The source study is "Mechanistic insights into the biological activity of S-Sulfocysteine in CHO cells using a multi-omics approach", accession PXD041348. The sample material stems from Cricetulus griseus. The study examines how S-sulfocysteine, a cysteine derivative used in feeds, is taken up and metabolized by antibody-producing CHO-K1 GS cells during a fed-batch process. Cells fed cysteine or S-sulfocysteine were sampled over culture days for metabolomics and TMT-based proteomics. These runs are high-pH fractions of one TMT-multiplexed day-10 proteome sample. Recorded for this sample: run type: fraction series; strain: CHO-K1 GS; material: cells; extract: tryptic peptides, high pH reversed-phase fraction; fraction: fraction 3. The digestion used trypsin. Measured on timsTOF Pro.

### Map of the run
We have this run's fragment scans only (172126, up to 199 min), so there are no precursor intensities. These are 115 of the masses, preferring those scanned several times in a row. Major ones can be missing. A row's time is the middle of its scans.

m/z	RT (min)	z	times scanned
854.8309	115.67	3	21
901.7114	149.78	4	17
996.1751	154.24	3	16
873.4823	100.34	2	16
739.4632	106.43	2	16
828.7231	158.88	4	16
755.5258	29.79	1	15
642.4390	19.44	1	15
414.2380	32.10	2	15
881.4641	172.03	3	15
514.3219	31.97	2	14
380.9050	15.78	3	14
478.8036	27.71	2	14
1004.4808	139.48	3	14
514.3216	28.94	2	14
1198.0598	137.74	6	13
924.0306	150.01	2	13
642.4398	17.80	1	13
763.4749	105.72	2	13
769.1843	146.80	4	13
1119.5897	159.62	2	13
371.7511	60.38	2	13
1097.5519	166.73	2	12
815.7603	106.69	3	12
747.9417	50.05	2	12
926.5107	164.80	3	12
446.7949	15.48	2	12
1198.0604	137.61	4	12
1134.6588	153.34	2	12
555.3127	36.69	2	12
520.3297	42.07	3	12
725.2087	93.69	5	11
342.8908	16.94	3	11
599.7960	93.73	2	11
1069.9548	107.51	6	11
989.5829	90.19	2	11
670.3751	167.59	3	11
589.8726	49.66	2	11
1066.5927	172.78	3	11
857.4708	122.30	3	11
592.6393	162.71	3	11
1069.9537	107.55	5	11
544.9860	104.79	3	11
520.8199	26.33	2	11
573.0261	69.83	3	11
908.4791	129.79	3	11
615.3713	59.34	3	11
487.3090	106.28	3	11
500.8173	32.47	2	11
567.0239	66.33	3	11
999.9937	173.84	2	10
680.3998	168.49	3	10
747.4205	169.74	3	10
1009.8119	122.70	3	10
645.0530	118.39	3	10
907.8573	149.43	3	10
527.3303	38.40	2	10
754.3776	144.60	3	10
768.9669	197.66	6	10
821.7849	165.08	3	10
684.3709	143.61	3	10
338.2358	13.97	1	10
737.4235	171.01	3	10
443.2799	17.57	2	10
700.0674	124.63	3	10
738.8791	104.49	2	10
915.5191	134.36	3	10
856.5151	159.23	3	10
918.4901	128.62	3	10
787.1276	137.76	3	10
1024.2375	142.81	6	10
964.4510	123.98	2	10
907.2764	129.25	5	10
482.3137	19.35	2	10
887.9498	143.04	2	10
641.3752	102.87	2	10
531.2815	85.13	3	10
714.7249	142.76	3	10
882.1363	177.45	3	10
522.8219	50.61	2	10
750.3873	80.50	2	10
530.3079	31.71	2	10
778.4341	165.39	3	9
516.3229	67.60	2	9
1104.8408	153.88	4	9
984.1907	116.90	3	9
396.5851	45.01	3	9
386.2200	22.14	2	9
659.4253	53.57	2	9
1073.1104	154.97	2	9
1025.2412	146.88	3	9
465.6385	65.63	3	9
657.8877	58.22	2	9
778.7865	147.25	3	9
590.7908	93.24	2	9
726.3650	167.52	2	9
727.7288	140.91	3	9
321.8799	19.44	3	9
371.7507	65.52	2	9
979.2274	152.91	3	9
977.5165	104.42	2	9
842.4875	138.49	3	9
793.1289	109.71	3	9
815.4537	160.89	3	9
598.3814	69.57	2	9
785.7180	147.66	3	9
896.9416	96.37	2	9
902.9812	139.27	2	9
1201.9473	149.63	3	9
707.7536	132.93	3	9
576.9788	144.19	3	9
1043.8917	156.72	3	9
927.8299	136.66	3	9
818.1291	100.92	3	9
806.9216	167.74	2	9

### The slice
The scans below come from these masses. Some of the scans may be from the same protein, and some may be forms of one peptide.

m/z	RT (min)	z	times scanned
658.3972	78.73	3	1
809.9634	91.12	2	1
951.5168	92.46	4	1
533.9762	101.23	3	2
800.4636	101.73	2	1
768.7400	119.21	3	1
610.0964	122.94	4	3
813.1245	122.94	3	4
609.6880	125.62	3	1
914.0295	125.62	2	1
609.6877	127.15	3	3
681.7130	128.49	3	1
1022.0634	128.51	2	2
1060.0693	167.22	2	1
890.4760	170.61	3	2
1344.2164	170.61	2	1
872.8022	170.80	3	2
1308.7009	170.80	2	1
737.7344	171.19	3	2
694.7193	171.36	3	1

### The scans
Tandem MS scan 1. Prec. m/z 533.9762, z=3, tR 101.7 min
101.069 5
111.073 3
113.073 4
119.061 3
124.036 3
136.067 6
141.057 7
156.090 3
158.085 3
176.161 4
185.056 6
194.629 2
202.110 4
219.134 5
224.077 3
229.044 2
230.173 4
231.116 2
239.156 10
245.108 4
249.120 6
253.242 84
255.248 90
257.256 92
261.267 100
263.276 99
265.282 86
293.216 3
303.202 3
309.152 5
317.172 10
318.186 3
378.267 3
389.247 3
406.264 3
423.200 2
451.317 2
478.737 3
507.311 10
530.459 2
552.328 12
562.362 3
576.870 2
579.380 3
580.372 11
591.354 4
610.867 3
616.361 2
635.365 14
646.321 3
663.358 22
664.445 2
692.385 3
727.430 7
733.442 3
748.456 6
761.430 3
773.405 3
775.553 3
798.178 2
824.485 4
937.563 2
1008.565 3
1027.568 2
Peptide matches:
1. (+304.21)-TEQLPFEK(+304.21) (90%)
Annotation:
378.267 a1
406.264 b1
451.317 y1
507.311 a2
562.362 y2-H2O
580.372 y2
635.365 a3
663.358 b3
727.430 y3
824.485 y4
937.563 y5

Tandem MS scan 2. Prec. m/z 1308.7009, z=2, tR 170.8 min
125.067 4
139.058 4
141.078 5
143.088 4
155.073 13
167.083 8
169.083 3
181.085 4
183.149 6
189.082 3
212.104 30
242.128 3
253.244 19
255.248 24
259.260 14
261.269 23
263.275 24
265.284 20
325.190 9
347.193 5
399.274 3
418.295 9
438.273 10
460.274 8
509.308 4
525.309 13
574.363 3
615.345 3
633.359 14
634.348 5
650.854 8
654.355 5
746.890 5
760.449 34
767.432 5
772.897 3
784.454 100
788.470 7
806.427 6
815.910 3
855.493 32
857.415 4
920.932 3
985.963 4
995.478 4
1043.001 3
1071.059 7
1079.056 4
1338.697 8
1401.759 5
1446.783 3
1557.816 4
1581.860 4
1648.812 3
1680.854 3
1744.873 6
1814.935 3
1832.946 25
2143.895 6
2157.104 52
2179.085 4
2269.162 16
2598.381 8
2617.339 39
Peptide matches:
1. (+304.21)-LNVEPDGTGLTC(+57.02)SLAPNIISQL (90%)
Annotation:
347.193 y3
418.295 b1
438.273 internal PNII
460.274 y4
760.449 b4
767.432 y7-NH3
784.454 y7
855.493 y8
1401.759 b11
1648.812 b13
1744.873 b14-NH3
1814.935 b15-H2O
1832.946 b15
2157.104 b18

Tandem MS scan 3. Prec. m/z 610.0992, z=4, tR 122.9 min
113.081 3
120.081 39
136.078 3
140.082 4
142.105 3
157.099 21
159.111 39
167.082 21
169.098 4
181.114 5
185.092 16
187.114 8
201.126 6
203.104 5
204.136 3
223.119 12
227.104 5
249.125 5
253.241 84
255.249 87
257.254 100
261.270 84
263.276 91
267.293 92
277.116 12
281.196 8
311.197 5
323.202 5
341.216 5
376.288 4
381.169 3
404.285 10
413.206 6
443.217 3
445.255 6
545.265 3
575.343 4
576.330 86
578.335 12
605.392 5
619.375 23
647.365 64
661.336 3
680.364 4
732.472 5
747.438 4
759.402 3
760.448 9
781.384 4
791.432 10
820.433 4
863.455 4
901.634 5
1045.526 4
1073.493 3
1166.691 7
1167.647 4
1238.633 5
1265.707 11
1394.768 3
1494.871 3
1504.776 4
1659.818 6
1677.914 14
Peptide matches:
1. (+304.21)-VGDAIPSVEVFEREPGK(+304.21) (90%)
Annotation:
120.081 imm. F
376.288 a1
404.285 b1
576.330 b3
605.392 y3
619.375 a4
647.365 b4
760.448 b5
1265.707 y8
1394.768 y9
1677.914 y12

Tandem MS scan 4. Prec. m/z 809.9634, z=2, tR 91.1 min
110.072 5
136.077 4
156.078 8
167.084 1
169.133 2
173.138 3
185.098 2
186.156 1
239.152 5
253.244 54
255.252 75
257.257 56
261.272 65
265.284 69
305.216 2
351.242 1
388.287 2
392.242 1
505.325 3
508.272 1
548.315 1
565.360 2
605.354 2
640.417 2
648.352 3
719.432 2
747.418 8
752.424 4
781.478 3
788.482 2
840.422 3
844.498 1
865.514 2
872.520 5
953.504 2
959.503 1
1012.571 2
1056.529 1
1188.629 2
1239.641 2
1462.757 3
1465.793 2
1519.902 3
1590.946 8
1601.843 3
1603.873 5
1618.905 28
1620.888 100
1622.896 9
Peptide matches: unassigned

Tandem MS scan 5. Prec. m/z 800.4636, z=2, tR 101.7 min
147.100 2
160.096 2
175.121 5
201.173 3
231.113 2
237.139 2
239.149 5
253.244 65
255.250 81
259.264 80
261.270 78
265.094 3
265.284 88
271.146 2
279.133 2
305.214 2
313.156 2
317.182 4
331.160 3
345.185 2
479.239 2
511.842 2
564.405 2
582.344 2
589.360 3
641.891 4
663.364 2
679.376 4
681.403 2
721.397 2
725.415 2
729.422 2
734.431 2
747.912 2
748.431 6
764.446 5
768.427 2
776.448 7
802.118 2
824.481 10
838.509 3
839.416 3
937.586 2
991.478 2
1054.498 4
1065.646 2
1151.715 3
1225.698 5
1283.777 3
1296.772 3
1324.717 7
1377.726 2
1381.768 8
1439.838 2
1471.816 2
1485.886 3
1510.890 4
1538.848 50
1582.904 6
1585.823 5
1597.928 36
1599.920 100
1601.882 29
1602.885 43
Peptide matches:
1. (+304.21)-TEQLPFEK(+304.21) (90%)
Annotation:
305.214 cleaved tag
663.364 b3
776.448 b4
824.481 y4
937.586 y5
1065.646 y6
1599.920 precursor

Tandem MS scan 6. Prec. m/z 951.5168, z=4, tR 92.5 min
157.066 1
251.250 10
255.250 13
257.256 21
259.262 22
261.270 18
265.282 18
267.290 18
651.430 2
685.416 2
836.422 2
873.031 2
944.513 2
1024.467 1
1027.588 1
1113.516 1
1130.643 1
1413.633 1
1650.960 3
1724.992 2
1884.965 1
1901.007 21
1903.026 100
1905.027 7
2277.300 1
Peptide matches: none found

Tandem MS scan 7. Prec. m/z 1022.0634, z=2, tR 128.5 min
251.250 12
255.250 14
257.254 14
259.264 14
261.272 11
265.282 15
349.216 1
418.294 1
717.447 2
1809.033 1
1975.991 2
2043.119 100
Peptide matches:
1. (+304.21)-LLADPTGAFGK(+304.21)ETD (60%)
2. something else (40%)
Annotation:
418.294 b1
717.447 b4
1809.033 b12
2043.119 precursor

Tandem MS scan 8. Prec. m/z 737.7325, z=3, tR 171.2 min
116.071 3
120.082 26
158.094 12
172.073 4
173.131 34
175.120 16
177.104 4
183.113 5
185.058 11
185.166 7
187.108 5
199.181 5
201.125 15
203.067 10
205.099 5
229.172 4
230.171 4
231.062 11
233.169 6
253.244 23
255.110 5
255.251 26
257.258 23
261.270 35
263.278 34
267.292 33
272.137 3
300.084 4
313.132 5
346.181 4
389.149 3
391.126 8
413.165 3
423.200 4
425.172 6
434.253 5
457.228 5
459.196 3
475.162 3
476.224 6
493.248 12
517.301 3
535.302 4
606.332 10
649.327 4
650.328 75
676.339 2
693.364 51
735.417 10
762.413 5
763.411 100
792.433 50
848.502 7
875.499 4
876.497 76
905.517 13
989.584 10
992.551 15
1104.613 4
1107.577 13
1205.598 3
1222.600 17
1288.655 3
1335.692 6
Peptide matches:
1. (+304.21)-ETDLLLDDSLVSLFGNR (99%)
Annotation:
120.082 imm. F
158.094 y1-NH3
175.120 y1
187.108 internal VS
203.067 internal DS
231.062 internal DD
272.137 y2-NH3
346.181 y3
434.253 b1
457.228 internal LLDD
476.224 y4-NH3
493.248 y4
535.302 b2
606.332 y5
650.328 b3
676.339 y6-NH3
693.364 y6
735.417 a4
763.411 b4
792.433 y7
848.502 a5
876.497 b5
905.517 y8
989.584 b6
992.551 y9
1104.613 b7
1107.577 y10
1222.600 y11
1288.655 b9-H2O
1335.692 y12

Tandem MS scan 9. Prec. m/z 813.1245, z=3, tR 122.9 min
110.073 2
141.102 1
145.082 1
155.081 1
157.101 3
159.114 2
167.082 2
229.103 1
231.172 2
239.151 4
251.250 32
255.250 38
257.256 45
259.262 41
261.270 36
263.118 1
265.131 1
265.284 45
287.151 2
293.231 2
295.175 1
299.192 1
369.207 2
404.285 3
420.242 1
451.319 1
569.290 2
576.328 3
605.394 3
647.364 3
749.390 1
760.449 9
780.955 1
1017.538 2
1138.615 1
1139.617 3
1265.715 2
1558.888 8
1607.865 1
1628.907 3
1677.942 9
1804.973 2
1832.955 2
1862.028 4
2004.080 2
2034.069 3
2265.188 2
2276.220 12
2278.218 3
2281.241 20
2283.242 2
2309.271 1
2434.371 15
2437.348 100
Same neutral mass as scan 3, in a different charge state and at about the same time. Recurring here: that scan's b1, b3, b4, b5, y3 and y8.
Peptide matches:
1. (+304.21)-VGDAIPSVEVFEREPGK(+304.21) (90%)
Annotation:
404.285 b1
451.319 y1
576.328 b3
605.394 y3
647.364 b4
760.449 b5
1017.538 y16²⁺
1265.715 y8
1804.973 a14
1832.955 b14
1862.028 y14
2034.069 y16
2437.348 precursor

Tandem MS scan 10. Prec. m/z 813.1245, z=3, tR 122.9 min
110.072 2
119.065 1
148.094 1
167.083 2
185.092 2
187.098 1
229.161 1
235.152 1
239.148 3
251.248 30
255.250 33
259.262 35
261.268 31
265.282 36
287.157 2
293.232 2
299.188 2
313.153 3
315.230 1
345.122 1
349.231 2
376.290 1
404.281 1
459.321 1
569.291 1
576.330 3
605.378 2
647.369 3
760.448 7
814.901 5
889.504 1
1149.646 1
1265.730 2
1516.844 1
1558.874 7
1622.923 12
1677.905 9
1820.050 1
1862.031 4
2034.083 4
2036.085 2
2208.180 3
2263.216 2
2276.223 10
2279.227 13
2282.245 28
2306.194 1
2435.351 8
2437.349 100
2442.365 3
Same precursor as scan 9 and at about the same time. The peaks in common include scan 9's b1, b3, b4, b5, y8, y14 and y16.
Peptide matches:
1. (+304.21)-VGDAIPSVEVFEREPGK(+304.21) (90%)
Annotation:
376.290 a1
404.281 b1
576.330 b3
647.369 b4
760.448 b5
1265.730 y8
1677.905 y12
1862.031 y14
2034.083 y16
2437.349 precursor

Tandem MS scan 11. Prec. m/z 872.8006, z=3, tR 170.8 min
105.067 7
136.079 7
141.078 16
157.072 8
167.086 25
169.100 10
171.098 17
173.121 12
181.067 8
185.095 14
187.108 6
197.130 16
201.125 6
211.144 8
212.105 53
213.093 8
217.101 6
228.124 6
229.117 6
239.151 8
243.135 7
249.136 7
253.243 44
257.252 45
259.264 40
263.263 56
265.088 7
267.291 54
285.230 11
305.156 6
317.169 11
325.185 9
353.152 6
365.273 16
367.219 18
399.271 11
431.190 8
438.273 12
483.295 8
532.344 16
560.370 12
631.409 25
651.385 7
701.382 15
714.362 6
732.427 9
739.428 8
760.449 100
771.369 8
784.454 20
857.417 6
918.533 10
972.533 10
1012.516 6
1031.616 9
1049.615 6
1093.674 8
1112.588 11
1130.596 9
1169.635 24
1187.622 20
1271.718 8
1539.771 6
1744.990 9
Peptide matches:
1. (+304.21)-LNVEPDGTGLTC(+57.02)SLAPNIISQL (90%)
Annotation:
243.135 y2-NH3
325.185 internal PNI
438.273 internal PNII
532.344 b2
631.409 b3
760.449 b4
784.454 y7
972.533 b6
1012.516 b7-NH3
1112.588 b8-H2O
1130.596 b8
1187.622 b9

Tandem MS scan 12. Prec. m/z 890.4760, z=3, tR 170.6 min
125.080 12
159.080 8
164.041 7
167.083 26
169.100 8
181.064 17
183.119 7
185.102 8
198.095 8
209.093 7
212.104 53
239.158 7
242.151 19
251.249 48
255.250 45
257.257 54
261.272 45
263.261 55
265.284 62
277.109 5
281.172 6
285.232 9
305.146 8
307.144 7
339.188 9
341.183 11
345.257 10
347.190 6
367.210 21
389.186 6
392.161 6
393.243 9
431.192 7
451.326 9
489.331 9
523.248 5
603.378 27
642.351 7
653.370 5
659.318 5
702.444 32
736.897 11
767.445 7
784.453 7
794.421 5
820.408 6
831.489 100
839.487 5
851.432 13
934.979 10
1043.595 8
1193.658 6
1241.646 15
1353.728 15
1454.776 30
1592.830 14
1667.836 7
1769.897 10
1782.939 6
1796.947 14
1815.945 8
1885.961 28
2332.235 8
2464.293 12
Peptide matches:
1. (+304.21)-ALNVEPDGT(-18.01)GLTC(+57.02)SLAPNIISQL (15%)
2. (+304.21)-ALNVEPD(-18.01)GTGLTC(+57.02)SLAPNIISQL (15%)
3. something else (70%)
Annotation, taking the likeliest candidate:
242.151 y2-H2O
347.190 y3
489.331 b2
523.248 internal PDGT(-18.01)GL
603.378 b3
702.444 b4
784.453 y7
831.489 b5
1353.728 b11
1454.776 b12
1885.961 b16

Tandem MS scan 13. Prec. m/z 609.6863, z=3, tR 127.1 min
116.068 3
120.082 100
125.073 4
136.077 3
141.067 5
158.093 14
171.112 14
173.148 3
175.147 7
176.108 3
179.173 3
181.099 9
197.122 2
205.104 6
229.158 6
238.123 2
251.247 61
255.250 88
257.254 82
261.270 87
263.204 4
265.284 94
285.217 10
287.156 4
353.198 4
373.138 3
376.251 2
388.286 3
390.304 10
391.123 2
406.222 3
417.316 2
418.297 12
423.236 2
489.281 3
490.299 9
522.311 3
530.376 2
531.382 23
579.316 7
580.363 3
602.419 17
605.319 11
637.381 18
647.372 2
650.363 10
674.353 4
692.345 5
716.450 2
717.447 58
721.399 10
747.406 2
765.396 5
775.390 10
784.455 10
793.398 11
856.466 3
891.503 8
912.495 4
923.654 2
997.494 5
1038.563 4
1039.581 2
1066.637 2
Peptide matches:
1. (+304.21)-LLADPTGAFGK(+304.21)E (99%)
Annotation:
120.082 imm. F
390.304 a1
418.297 b1
531.382 b2
580.363 y2
602.419 b3
637.381 y3
717.447 b4
784.455 y4

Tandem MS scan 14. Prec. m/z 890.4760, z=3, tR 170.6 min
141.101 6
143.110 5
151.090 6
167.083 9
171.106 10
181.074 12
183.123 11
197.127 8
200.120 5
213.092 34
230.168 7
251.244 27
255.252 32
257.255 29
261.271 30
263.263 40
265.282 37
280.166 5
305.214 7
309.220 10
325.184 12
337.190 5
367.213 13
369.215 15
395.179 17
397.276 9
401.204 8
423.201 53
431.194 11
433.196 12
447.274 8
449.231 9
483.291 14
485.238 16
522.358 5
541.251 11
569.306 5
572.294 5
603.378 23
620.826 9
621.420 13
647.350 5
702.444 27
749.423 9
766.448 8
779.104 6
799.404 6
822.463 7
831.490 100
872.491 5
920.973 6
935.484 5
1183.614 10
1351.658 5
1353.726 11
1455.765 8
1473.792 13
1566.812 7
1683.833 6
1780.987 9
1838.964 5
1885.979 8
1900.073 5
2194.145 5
Peptide matches:
1. (+304.21)-ALNVEPDGT(-18.01)GLTC(+57.02)SLAPNIISQL (25%)
2. (+304.21)-ALNVEPD(-18.01)GTGLTC(+57.02)SLAPNIISQL (10%)
3. something else (65%)
Annotation, taking the likeliest candidate:
305.214 cleaved tag
325.184 internal PNI
369.215 internal SLAP
603.378 b3
702.444 b4
766.448 y7-H2O
831.490 b5
1183.614 b9
1353.726 b11
1683.833 b14-H2O
1838.964 y18
1885.979 b16

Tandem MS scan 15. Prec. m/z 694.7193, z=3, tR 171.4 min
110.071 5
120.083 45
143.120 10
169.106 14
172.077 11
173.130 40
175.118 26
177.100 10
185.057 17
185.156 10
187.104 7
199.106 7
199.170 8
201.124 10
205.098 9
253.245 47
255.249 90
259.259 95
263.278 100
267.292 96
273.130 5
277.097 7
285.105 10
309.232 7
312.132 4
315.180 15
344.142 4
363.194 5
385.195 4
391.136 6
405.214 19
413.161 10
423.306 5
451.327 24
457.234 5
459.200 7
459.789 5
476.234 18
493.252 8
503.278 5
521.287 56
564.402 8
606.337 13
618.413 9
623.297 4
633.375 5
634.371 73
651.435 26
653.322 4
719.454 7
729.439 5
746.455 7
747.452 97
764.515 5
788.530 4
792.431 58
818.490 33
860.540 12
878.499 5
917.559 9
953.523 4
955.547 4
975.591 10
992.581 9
Against scan 8, the neutral mass is about 129.04 Da lighter. Shared peaks include scan 8's y1, y4, y5 and y7. Moved by the same mass: scan 8's b3 to 521.287 (b2 here), b4 to 634.371 (b3 here), b5 to 747.452 (b4 here), b6 to 860.540 (b5 here).
Peptide matches:
1. (+304.21)-TDLLLDDSLVSLFGNR (99%)
Annotation:
120.083 imm. F
175.118 y1
344.142 internal LDD
405.214 internal SLFG
493.252 y4
503.278 b2-H2O
521.287 b2
606.337 y5
634.371 b3
729.439 b4-H2O
747.452 b4
792.431 y7
860.540 b5

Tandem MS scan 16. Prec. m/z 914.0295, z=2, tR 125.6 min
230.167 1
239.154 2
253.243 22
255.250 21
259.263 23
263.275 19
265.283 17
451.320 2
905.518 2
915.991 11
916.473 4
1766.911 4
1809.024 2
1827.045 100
Peptide matches:
1. (+304.21)-AAGGFTPDELLK(+304.21) (60%)
2. something else (40%)
Annotation:
451.320 y1
905.518 precursor-NH3²⁺
1827.045 precursor

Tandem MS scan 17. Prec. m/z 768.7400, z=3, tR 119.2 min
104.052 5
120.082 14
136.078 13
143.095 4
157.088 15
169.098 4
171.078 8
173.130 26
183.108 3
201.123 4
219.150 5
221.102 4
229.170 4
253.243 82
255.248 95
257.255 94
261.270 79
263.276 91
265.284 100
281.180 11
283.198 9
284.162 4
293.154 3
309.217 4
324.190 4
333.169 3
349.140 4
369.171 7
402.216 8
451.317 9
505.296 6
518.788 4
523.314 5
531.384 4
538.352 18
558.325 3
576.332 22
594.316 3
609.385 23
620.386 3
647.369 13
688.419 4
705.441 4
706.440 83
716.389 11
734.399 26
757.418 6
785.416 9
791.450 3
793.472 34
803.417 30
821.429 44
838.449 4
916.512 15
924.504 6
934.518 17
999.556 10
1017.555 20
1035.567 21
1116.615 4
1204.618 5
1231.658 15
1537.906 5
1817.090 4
Peptide matches:
1. (+304.21)-AEAASSLTVDMMSPASK(+304.21) (99%)
Annotation:
104.052 imm. M
451.317 y1
505.296 b2
538.352 y2
558.325 b3-H2O
576.332 b3
609.385 y3
647.369 b4
688.419 y4-H2O
706.440 y4
716.389 b5-H2O
734.399 b5
793.472 y5
803.417 b6-H2O
821.429 b6
916.512 b7-H2O
924.504 y6
934.518 b7
1017.555 b8-H2O
1035.567 b8
1116.615 b9-H2O
1231.658 b10-H2O

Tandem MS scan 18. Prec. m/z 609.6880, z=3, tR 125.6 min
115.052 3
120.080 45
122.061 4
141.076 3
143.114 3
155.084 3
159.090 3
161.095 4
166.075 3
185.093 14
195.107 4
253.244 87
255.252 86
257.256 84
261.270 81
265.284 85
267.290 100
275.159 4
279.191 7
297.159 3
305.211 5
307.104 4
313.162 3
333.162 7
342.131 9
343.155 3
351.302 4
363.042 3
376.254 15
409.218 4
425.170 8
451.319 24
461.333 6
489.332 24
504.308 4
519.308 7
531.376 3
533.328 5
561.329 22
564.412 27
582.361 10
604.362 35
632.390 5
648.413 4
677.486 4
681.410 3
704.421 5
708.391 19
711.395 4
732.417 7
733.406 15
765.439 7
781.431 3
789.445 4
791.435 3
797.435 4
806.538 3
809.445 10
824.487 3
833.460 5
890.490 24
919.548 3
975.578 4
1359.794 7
Peptide matches:
1. (+304.21)-AAGGFTPDELLK(+304.21) (99%)
Annotation:
120.080 imm. F
305.211 cleaved tag
376.254 b1
451.319 y1
504.308 b3
561.329 b4
677.486 y3
708.391 b5
791.435 b6-H2O
809.445 b6

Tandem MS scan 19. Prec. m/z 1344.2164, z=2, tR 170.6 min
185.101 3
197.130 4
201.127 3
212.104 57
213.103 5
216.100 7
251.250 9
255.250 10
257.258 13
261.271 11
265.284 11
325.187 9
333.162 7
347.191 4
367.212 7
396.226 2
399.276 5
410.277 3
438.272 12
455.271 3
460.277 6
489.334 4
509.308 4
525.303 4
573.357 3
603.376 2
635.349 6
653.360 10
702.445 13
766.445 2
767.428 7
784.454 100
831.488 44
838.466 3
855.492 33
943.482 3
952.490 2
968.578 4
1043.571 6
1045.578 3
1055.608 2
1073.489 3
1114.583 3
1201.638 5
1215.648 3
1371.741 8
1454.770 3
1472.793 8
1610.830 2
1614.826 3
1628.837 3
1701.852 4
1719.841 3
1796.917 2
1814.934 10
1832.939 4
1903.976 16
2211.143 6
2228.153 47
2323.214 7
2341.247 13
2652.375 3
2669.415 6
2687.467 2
Against scan 2, this peptide measures about 71.03 Da heavier. The peaks in common include scan 2's y3, y4, y7 and y8. Shifted by that mass: that scan's b1 to 489.334 (b2 here), b4 to 831.488 (b5 here), b11 to 1472.793 (b12 here), b13 to 1719.841 (b14 here), b15 to 1903.976 (b16 here).
Peptide matches:
1. (+304.21)-ALNVEPDGTGLTC(+57.02)SLAPNIISQL (99%)
Annotation:
212.104 internal PN
325.187 internal PNI
347.191 y3
396.226 internal LAPN
438.272 internal PNII
460.277 y4
489.334 b2
525.303 internal PNIIS
573.357 y5
603.376 b3
653.360 internal PNIISQ
702.445 b4
766.445 y7-H2O
767.428 y7-NH3
784.454 y7
831.488 b5
838.466 y8-NH3
855.492 y8
968.578 y9
1043.571 b7
1055.608 y10
1201.638 b9
1215.648 y11
1371.741 b11
1454.770 b12-H2O
1472.793 b12
1614.826 b13-H2O
1701.852 b14-H2O
1719.841 b14
1814.934 b15-H2O
1832.939 b15
1903.976 b16
2211.143 b19-NH3
2228.153 b19
2323.214 b20-H2O
2341.247 b20

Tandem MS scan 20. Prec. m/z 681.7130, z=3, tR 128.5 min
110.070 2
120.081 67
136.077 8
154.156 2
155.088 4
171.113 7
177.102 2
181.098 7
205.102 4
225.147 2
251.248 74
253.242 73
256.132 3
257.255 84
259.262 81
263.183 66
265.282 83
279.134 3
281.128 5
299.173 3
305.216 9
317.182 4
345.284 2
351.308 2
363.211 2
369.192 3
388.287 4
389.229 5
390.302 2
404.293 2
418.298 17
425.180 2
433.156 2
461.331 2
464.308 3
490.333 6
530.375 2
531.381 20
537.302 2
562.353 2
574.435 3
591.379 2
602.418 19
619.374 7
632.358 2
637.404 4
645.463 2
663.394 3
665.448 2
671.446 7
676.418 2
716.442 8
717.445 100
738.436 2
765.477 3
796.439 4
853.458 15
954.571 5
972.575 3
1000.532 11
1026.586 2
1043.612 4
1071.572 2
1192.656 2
Against scan 13, the neutral mass is about 216.08 Da heavier. Recurring here: that scan's b1, b2, b3 and b4. Moved by the same mass: scan 13's y2 to 796.439 (y4 here), y3 to 853.458 (y5 here), y4 to 1000.532 (y6 here).
Peptide matches:
1. (+304.21)-LLADPTGAFGK(+304.21)ETD (99%)
Annotation:
120.081 imm. F
305.216 cleaved tag
390.302 a1
418.298 b1
531.381 b2
574.435 a3
602.418 b3
619.374 internal GK(+304.21)E
637.404 internal FGK(+304.21)
717.445 b4
796.439 y4
853.458 y5
954.571 b7-H2O
972.575 b7
1000.532 y6
1043.612 b8
1071.572 y7

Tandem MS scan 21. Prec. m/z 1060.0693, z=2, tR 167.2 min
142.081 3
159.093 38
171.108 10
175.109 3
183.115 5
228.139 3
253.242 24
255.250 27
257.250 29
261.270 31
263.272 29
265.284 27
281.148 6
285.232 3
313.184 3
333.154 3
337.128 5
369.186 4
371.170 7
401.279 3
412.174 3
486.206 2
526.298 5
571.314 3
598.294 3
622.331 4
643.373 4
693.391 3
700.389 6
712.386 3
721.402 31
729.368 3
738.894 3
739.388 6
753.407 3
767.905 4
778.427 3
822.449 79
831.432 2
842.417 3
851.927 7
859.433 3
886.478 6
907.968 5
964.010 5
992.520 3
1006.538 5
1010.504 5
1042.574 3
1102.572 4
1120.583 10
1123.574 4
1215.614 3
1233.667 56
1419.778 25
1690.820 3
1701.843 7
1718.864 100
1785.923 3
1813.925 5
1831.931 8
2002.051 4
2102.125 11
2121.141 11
Peptide matches:
1. (+304.21)-ETSVTPSNLWGGQGLLGV (99%)
Annotation:
159.093 imm. W
175.109 y2
401.279 y4
598.294 internal PSNLW
622.331 b3
643.373 y7
700.389 y8
721.402 b4
822.449 b5
886.478 y9
1006.538 b7
1102.572 b8-H2O
1120.583 b8
1233.667 b9
1701.843 b14-NH3
1718.864 b14
1813.925 b15-H2O
1831.931 b15
2002.051 b17

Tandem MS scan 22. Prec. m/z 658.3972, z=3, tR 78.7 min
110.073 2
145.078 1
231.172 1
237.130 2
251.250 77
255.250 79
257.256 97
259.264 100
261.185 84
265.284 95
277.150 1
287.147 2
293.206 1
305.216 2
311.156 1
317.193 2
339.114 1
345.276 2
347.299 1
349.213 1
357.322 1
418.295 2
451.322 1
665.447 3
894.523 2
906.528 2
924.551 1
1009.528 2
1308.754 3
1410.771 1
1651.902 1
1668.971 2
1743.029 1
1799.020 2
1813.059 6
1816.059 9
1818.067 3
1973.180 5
Peptide matches:
1. (+304.21)-LNK(+304.21)DNDTLK(+304.21) (90%)
Annotation:
305.216 cleaved tag
418.295 b1
451.322 y1
665.447 y3
894.523 y5
1308.754 b6
1973.180 precursor

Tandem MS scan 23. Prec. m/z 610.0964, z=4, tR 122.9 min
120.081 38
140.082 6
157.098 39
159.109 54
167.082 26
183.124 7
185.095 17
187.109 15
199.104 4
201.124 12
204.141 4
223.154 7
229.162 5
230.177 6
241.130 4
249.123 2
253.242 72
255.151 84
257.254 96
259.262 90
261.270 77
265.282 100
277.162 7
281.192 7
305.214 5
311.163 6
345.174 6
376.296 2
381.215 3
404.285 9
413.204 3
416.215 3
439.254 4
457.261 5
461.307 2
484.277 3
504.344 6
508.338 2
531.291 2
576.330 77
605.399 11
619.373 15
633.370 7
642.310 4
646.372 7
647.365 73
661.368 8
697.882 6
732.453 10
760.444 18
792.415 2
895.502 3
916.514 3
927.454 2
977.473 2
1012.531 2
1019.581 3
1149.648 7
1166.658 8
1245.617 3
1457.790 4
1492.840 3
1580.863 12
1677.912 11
Same neutral mass as scan 9, in a different charge state and at about the same time. Recurring here: scan 9's b1, b3, b4, b5 and y3.
Peptide matches:
1. (+304.21)-VGDAIPSVEVFEREPGK(+304.21) (99%)
Annotation:
120.081 imm. F
305.214 cleaved tag
404.285 b1
413.204 internal PSVE
461.307 b2
508.338 y2
576.330 b3
605.399 y3
619.373 a4
633.370 y8²⁺
647.365 b4
697.882 y9²⁺
732.453 a5
760.444 b5
1019.581 y6
1166.658 y7
1580.863 y11
1677.912 y12

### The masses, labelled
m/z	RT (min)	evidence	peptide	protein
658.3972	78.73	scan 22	(+304.21)-LNK(+304.21)DNDTLK(+304.21)	Gorasp2
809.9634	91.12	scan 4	not assigned	-
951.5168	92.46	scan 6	not assigned	-
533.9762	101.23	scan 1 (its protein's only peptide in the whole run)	(+304.21)-TEQLPFEK(+304.21)	Fc receptor-like A-like isoform 1 (A0A061I3E4) (rests on one peptide)
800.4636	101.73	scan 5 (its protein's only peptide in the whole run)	(+304.21)-TEQLPFEK(+304.21)	Fc receptor-like A-like isoform 1 (A0A061I3E4) (rests on one peptide)
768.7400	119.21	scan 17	(+304.21)-AEAASSLTVDMMSPASK(+304.21)	Gorasp2
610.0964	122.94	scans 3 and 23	(+304.21)-VGDAIPSVEVFEREPGK(+304.21)	Prdx5
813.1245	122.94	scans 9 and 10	(+304.21)-VGDAIPSVEVFEREPGK(+304.21)	Prdx5
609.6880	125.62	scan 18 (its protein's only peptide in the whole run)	(+304.21)-AAGGFTPDELLK(+304.21)	Rrp1 (rests on one peptide)
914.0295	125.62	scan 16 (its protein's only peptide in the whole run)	(+304.21)-AAGGFTPDELLK(+304.21) (uncertain)	Rrp1, if the peptide is right (rests on one peptide)
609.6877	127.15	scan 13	(+304.21)-LLADPTGAFGK(+304.21)E	Prdx5
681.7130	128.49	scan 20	(+304.21)-LLADPTGAFGK(+304.21)ETD	Prdx5
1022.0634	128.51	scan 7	(+304.21)-LLADPTGAFGK(+304.21)ETD (uncertain)	Prdx5, if the peptide is right
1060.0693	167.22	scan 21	(+304.21)-ETSVTPSNLWGGQGLLGV	Gorasp2
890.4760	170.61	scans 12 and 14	(+304.21)-ALNVEPDGT(-18.01)GLTC(+57.02)SLAPNIISQL (only a guess)	Prdx5, if the peptide is right
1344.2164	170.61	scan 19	(+304.21)-ALNVEPDGTGLTC(+57.02)SLAPNIISQL	Prdx5
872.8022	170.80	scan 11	(+304.21)-LNVEPDGTGLTC(+57.02)SLAPNIISQL	Prdx5
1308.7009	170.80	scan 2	(+304.21)-LNVEPDGTGLTC(+57.02)SLAPNIISQL	Prdx5
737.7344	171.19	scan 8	(+304.21)-ETDLLLDDSLVSLFGNR	Prdx5
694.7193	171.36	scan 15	(+304.21)-TDLLLDDSLVSLFGNR	Prdx5

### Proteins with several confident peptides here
- Scans 2, 3, 8, 9, 10, 11, 13, 15, 19, 20 and 23: 7 peptides of Peroxiredoxin-5 (Prdx5, G3I887). These scans cover residues 57-73, 148-175 and 191-213 of its 213 residues. Scans 7, 12 and 14 may belong here too.
- Scans 17, 21 and 22: 3 peptides of Golgi reassembly stacking protein 2 (Gorasp2, A0A8C2M449). These scans cover residues 48-56, 81-98 and 406-422 of its 454 residues.